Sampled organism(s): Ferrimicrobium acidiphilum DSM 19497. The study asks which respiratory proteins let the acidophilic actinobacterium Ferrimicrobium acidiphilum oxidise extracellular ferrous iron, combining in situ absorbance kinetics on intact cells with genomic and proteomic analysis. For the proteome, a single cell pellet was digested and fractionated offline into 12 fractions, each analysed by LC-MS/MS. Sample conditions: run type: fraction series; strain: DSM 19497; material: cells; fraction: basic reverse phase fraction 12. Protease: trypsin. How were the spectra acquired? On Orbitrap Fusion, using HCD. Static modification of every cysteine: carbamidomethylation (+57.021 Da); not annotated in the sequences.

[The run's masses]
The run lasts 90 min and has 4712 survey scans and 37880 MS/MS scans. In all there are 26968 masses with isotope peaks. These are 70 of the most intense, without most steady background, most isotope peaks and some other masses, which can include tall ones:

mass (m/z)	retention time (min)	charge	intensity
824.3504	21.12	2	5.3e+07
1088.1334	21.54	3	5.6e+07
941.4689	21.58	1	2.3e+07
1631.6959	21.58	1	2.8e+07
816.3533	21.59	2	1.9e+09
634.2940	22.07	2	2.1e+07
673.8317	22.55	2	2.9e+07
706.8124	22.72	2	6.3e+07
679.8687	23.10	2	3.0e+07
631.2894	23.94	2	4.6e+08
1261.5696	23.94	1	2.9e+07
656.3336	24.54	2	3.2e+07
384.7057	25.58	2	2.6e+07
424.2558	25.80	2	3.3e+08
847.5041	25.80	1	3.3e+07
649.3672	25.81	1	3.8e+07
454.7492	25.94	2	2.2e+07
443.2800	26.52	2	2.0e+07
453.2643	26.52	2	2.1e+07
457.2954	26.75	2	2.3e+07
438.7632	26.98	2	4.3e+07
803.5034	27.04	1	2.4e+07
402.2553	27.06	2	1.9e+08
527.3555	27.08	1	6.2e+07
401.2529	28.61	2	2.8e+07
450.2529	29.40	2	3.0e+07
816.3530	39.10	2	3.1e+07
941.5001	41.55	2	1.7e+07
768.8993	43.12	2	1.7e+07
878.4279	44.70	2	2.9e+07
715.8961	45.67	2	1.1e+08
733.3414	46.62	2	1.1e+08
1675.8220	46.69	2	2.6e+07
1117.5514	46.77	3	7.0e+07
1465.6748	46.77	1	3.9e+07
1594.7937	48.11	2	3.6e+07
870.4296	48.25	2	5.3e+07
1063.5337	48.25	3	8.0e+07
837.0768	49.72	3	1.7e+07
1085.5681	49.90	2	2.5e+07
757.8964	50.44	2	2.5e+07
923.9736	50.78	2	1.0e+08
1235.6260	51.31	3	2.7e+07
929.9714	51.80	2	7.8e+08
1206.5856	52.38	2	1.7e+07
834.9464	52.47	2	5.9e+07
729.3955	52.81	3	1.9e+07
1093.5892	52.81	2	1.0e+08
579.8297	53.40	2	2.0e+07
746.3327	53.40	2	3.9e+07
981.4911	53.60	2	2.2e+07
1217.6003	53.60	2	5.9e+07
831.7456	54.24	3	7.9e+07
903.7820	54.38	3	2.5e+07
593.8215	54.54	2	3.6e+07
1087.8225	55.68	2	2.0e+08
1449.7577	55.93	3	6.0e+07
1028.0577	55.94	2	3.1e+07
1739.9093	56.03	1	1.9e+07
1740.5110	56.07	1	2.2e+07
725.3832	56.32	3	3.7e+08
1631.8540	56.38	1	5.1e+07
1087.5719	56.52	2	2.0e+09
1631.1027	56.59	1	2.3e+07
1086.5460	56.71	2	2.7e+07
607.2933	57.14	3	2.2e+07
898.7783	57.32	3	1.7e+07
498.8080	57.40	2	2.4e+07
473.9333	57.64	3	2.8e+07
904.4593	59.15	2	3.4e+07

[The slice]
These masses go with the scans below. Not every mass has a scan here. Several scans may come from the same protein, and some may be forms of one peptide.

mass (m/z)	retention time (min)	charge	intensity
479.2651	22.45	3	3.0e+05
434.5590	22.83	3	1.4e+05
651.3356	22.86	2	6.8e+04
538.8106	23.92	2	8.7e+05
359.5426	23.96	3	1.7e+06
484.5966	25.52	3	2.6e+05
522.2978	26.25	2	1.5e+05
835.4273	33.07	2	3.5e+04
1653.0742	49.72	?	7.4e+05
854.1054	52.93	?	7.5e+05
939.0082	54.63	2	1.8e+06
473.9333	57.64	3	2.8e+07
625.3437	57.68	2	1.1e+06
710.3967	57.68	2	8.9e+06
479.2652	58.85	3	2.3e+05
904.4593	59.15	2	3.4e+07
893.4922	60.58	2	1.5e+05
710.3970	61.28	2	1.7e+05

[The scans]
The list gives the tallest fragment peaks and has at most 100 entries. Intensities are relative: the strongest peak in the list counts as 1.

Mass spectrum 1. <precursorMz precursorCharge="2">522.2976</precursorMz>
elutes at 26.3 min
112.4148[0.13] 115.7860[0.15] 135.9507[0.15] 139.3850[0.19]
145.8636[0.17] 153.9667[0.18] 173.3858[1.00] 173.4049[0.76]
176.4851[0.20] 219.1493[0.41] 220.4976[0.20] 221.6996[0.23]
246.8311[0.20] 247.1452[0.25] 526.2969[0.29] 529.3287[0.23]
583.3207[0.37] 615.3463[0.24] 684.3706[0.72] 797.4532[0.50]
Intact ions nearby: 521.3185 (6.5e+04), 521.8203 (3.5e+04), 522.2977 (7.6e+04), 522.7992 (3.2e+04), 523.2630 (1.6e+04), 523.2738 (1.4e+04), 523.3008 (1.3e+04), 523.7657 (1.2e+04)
Best hit: VFLTGPPGAGK 99%
Peak labels:
y8: 684.3706
y9: 797.4532
a2: 219.1493
y7: 583.3207
y6: 526.2969
b2: 247.1452
b6: 615.3463

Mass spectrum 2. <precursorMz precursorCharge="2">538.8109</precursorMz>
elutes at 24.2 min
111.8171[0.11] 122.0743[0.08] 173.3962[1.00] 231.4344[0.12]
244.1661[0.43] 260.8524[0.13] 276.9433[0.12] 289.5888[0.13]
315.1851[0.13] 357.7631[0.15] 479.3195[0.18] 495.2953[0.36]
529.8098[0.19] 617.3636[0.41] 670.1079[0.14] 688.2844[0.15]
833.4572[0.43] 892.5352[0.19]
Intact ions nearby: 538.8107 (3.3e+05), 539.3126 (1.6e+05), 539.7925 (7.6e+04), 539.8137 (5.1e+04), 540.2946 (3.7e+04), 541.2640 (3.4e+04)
Best hit: SPFKPLYPK 99%
Peak labels:
y2: 244.1661
b7: 833.4572
y5: 617.3636
y8²⁺: 495.2953
y7: 892.5352
precursor-H2O²⁺: 529.8098

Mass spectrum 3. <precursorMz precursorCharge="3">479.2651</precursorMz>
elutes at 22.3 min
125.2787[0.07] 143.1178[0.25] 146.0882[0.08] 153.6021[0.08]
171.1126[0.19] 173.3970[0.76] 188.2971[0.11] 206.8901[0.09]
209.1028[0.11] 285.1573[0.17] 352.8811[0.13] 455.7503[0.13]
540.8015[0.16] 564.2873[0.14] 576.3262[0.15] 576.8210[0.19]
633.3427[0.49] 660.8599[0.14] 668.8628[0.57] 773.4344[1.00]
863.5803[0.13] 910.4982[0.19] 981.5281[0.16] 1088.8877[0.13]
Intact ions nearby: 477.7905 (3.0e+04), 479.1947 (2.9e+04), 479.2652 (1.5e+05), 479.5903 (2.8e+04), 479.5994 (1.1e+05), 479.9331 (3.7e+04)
Best hit: VANAVAHPSIVW(ox)R 60%; VANAVAHP(ox)SIVWR 10%
Localization is not certain.
Peak labels, assuming the first:
y6: 773.4344
y12²⁺: 668.8628
y11²⁺: 633.3427
a2: 143.1178
b2: 171.1126
y7: 910.4982
b3: 285.1573
y8: 981.5281
y9²⁺: 540.8015
y10²⁺: 576.3262
y7²⁺: 455.7503
internal AH: 209.1028

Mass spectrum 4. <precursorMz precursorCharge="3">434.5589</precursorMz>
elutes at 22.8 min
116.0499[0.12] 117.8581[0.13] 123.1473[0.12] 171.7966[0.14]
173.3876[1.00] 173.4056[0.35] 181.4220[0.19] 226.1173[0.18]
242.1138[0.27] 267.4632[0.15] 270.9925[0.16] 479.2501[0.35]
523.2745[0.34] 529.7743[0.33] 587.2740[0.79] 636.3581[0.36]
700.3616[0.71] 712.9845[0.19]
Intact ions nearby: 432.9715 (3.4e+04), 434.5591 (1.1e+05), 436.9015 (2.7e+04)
Best hit: GSVTSAVLGM(ox)AHR 90%
Peak labels:
y5: 587.2740
y6: 700.3616
y6-CH4SO: 636.3581
y9²⁺: 479.2501
y5-CH4SO: 523.2745
y10²⁺: 529.7743
b3-H2O: 226.1173

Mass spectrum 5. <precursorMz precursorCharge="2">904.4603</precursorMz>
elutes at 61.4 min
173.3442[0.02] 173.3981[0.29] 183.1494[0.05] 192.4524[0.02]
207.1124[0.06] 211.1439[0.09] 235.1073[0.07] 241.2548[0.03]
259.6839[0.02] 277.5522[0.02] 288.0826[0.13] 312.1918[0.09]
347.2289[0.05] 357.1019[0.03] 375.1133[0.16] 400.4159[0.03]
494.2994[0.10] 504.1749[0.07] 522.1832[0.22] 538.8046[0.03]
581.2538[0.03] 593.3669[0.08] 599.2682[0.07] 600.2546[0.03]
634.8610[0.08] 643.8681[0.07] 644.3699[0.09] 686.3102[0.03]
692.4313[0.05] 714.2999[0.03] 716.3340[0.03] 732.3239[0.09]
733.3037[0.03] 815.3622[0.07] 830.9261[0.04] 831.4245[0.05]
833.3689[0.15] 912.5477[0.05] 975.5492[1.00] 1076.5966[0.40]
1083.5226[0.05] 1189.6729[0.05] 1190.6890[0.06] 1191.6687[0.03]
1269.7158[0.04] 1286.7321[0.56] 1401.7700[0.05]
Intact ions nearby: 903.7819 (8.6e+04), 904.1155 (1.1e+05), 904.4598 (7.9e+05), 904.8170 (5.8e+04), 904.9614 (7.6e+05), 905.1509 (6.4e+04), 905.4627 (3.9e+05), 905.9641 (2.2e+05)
Best hit: unassigned

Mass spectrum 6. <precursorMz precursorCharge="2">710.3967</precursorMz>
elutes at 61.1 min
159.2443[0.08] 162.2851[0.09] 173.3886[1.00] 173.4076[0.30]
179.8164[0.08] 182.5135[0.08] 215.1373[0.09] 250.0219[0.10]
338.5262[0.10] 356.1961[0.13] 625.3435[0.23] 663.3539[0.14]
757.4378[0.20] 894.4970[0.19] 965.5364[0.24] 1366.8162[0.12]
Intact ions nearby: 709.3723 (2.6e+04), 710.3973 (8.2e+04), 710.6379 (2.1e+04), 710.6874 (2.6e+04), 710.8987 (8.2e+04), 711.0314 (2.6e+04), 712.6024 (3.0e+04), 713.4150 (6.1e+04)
Best hit: VANAVAHPSIVWR 90%
Peak labels:
y8: 965.5364
y11²⁺: 625.3435
y6: 757.4378
y7: 894.4970
b7: 663.3539
b4: 356.1961

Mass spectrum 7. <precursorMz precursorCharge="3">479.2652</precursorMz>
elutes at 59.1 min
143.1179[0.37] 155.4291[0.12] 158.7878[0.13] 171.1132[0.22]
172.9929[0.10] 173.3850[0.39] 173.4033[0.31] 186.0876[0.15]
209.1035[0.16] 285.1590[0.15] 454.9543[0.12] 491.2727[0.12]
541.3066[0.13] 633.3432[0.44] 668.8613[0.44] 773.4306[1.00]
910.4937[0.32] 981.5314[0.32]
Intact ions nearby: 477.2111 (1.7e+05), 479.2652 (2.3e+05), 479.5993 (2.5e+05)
Relative to scan 6, this peptide measures about 15.99 Da heavier. Moved by the same mass, divided by the ion's charge: scan 6's y6 to 773.4306, y7 to 910.4937, y8 to 981.5314, y11²⁺ to 633.3432.
Best hit: VANAVAHPSIVW(ox)R 60%; VANAVAHP(ox)SIVWR 15%
Localization is not certain.
Peak labels, assuming the first:
y6: 773.4306
y12²⁺: 668.8613
y11²⁺: 633.3432
a2: 143.1179
y8: 981.5314
y7: 910.4937
b2: 171.1132
internal AH: 209.1035
internal AN: 186.0876
b3: 285.1590
y8²⁺: 491.2727

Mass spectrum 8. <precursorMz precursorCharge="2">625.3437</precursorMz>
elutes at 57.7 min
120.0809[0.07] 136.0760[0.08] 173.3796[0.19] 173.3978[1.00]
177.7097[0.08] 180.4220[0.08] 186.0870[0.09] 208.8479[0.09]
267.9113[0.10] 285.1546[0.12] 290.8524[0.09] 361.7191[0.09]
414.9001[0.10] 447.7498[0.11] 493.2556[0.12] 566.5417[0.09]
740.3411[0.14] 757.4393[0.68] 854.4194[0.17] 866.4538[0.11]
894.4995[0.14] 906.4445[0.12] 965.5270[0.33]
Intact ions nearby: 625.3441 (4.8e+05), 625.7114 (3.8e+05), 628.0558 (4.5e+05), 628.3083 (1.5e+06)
Relative to scan 6, the neutral mass is about 170.11 Da lighter. The peaks in common include scan 6's y6, y7 and y8. Moved by the same mass: that scan's b4 to 186.0870 (b2 here), b7 to 493.2556 (b5 here).
Best hit: NAVAHPSIVWR 85%
Peak labels:
y6: 757.4393
y8: 965.5270
y7: 894.4995
b5: 493.2556
b3: 285.1546
y7²⁺: 447.7498
b2: 186.0870

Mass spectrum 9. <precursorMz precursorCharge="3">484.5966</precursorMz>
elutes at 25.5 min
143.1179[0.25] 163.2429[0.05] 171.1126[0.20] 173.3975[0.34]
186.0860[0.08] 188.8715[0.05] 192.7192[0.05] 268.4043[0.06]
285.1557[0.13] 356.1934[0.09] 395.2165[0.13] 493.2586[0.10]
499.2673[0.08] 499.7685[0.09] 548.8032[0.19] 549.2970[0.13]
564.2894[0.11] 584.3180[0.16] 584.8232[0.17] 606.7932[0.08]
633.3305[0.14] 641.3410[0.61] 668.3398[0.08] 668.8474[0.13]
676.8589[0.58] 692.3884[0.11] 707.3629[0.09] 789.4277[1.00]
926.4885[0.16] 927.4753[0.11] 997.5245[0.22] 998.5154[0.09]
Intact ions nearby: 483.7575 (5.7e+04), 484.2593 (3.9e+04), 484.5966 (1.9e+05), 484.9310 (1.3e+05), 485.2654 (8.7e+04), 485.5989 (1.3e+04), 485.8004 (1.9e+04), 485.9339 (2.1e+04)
Compared with scan 6, the neutral mass is about 31.99 Da heavier. The peaks in common include that scan's b4. Moved by the same mass, divided by the ion's charge: that scan's y6 to 789.4277, y7 to 926.4885, y8 to 997.5245, y11²⁺ to 641.3410.
Best hit: VANAVAHPSIVW(diox)R 80%
Peak labels:
y6: 789.4277
y11²⁺: 641.3410
y12²⁺: 676.8589
a2: 143.1179
y8: 997.5245
b2: 171.1126
y9²⁺: 548.8032
y10²⁺ iso1: 584.8232
y7: 926.4885
y10²⁺: 584.3180
b3: 285.1557
y12-NH3²⁺ iso1: 668.8474
y6²⁺: 395.2165
y8²⁺ iso1: 499.7685
b4: 356.1934
y12-NH3²⁺: 668.3398
internal AN: 186.0860
y8²⁺: 499.2673

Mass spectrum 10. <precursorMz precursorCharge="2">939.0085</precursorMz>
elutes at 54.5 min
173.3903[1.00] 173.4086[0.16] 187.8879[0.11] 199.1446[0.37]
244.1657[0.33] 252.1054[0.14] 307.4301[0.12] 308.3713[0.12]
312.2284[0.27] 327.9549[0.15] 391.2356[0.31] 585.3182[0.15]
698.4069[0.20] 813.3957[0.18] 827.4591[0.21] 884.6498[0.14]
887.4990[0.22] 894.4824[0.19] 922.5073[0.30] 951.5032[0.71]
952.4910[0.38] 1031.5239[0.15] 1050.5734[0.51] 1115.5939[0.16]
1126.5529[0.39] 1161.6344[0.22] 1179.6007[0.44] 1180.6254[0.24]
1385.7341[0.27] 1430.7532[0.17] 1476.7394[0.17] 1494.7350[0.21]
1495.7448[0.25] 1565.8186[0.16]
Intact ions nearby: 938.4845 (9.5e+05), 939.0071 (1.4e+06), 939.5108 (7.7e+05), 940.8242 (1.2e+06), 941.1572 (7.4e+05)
Best hit: VVLASDLEVGGVM(ox)TVFPK 99%
Peak labels:
y9: 951.5032
y10: 1050.5734
y11: 1179.6007
b2: 199.1446
y2: 244.1657
y3: 391.2356
b3: 312.2284
y14 iso1: 1495.7448
y9-CH4SO: 887.4990
b8: 827.4591
y14: 1494.7350
b7: 698.4069
y8: 894.4824
y14-H2O: 1476.7394
y14-CH4SO: 1430.7532
y15: 1565.8186
b6: 585.3182

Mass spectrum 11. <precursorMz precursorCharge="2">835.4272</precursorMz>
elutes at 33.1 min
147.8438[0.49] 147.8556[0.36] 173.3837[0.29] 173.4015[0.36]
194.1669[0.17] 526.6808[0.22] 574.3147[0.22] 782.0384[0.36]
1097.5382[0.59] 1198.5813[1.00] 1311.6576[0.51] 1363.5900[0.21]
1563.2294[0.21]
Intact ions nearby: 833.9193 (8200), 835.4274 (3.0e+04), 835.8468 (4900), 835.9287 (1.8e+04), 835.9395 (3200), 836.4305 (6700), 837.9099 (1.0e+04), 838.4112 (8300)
Best hit: TGSILTGN(deam)FAM(ox)ATQIK 30%; TGSILTGNFAM(ox)ATQ(deam)IK 25%
Localization is not certain.
Peak labels, assuming the first:
y11: 1198.5813
y10: 1097.5382
y12: 1311.6576

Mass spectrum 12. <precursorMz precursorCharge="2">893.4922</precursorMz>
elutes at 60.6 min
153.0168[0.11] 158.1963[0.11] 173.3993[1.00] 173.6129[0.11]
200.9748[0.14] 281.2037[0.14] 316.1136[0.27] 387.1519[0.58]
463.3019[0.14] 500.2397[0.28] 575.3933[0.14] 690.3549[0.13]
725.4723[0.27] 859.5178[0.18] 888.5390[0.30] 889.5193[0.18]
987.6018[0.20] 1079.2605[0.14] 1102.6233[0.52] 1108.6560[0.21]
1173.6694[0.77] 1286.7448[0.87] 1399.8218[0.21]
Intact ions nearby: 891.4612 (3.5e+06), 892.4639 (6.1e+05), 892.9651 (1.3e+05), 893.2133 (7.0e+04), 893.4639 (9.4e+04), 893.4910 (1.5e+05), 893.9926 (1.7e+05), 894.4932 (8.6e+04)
Best hit: DAEAILADVYNPLILR 99%
Peak labels:
y11: 1286.7448
y10: 1173.6694
b4: 387.1519
y9: 1102.6233
y7: 888.5390
b5: 500.2397
y6: 725.4723
b3: 316.1136
y12: 1399.8218
y8: 987.6018

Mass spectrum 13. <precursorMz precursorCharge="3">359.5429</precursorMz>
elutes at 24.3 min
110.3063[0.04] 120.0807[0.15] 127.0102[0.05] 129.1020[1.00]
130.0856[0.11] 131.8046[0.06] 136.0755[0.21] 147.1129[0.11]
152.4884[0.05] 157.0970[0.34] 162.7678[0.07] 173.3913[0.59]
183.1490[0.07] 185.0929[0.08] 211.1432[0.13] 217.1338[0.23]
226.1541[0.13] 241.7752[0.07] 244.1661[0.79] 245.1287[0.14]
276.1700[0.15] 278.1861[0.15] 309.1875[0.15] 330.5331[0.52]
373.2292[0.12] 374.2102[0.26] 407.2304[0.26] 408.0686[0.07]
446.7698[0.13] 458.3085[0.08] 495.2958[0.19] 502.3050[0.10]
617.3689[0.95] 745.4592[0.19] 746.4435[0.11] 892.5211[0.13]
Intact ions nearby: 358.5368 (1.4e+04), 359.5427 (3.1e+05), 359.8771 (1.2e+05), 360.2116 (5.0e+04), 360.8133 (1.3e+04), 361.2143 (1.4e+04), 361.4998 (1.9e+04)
Same neutral mass as scan 2, at another charge and at about the same time. Shared peaks include that scan's y2, y5, y7 and y8²⁺.
Best hit: SPFKPLYPK 99%
Peak labels:
y1-H2O: 129.1020
y5: 617.3689
y2: 244.1661
y8³⁺: 330.5331
a2: 157.0970
y3: 407.2304
internal PLY: 374.2102
internal PF-CO: 217.1338
imm(Y): 136.0755
y8²⁺: 495.2958
y6: 745.4592
internal FK: 276.1700
y5²⁺: 309.1875
imm(F): 120.0807
internal PF: 245.1287
y2-H2O: 226.1541
y7²⁺: 446.7698
internal PL: 211.1432
y7: 892.5211
y1-NH3: 130.0856
y1: 147.1129
y4-H2O: 502.3050
b2: 185.0929
internal PL-CO: 183.1490

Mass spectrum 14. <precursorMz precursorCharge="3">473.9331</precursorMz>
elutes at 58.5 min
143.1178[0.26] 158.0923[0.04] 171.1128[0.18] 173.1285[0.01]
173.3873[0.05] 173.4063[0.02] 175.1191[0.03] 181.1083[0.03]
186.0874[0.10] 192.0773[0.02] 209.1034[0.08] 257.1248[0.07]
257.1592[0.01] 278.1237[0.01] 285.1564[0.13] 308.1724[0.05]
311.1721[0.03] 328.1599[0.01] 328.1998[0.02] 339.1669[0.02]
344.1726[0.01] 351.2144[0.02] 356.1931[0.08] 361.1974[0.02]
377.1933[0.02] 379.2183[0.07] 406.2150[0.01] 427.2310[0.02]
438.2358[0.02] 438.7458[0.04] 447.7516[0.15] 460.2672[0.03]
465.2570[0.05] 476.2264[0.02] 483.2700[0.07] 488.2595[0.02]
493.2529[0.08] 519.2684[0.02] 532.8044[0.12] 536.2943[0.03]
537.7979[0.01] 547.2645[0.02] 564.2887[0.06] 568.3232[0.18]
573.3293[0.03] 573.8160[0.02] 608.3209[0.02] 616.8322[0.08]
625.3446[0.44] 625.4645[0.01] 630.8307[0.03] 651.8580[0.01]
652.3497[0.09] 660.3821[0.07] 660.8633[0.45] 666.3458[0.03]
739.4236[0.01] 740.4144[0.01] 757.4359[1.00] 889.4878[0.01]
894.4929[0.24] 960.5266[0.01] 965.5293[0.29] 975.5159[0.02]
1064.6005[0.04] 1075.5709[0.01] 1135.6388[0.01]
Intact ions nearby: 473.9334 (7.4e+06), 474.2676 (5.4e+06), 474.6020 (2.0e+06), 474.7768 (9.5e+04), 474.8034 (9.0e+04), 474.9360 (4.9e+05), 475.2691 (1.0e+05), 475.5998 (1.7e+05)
Same neutral mass as scan 6, at another charge, but 3 min earlier. Shared peaks include that scan's b4, y6, y7, y8 and y11²⁺.
Best hit: VANAVAHPSIVWR 99%
Peak labels:
y6: 757.4359
y12²⁺: 660.8633
y11²⁺: 625.3446
y8: 965.5293
a2: 143.1178
y7: 894.4929
b2: 171.1128
y10²⁺: 568.3232
y7²⁺: 447.7516
b3: 285.1564
y9²⁺: 532.8044
internal AN: 186.0874
y12-NH3²⁺: 652.3497
y11-NH3²⁺: 616.8322
b4: 356.1931
internal AH: 209.1034
internal ANA: 257.1248
y8²⁺: 483.2700
y6²⁺: 379.2183
y5: 660.3821
internal VAH: 308.1724
y7-H2O²⁺: 438.7458
y9: 1064.6005
y1-NH3: 158.0923
y1: 175.1191
y3: 460.2672
internal AH-CO: 181.1083
y2: 361.1974
b4-NH3: 339.1669
b5-NH3: 438.2358
a4: 328.1998
a3: 257.1592
y2-NH3: 344.1726
y6-H2O: 739.4236
y10: 1135.6388
b10: 960.5266
y12-H2O²⁺: 651.8580
y6-NH3: 740.4144

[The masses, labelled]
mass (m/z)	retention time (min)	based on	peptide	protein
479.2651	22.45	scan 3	VANAVAHPSIVW(ox)R (uncertain)	D-alanyl-D-alanine carboxypeptidase (A0A0D8FWD0), if the peptide is right
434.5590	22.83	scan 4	GSVTSAVLGM(ox)AHR	kgd
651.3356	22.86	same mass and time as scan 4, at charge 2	GSVTSAVLGM(ox)AHR	kgd
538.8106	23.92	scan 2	SPFKPLYPK	axe1-6A
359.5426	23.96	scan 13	SPFKPLYPK	axe1-6A
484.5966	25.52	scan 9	VANAVAHPSIVW(diox)R (uncertain)	D-alanyl-D-alanine carboxypeptidase (A0A0D8FWD0), if the peptide is right
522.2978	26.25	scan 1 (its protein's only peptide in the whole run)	VFLTGPPGAGK	recD2 (rests on one peptide)
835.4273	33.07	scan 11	TGSILTGN(deam)FAM(ox)ATQIK (only a guess)	D-alanyl-D-alanine carboxypeptidase (A0A0D8FWD0), if the peptide is right
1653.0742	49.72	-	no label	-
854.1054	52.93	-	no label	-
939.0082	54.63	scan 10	VVLASDLEVGGVM(ox)TVFPK	aioB
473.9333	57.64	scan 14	VANAVAHPSIVWR	D-alanyl-D-alanine carboxypeptidase (A0A0D8FWD0)
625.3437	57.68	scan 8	NAVAHPSIVWR	D-alanyl-D-alanine carboxypeptidase (A0A0D8FWD0)
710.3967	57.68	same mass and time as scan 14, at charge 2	VANAVAHPSIVWR	D-alanyl-D-alanine carboxypeptidase (A0A0D8FWD0)
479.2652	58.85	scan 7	VANAVAHPSIVW(ox)R (uncertain)	D-alanyl-D-alanine carboxypeptidase (A0A0D8FWD0), if the peptide is right
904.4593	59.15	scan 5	no label	-
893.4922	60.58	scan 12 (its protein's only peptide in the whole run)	DAEAILADVYNPLILR	paaG1 (rests on one peptide)
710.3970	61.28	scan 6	VANAVAHPSIVWR	D-alanyl-D-alanine carboxypeptidase (A0A0D8FWD0)

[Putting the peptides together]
- Scans 6, 8 and 14: 2 peptides of D-alanyl-D-alanine carboxypeptidase (FEAC_08450, A0A0D8FWD0). These scans cover residues 405-417 of its 421 residues. Scans 3, 7, 9 and 11 may belong here too.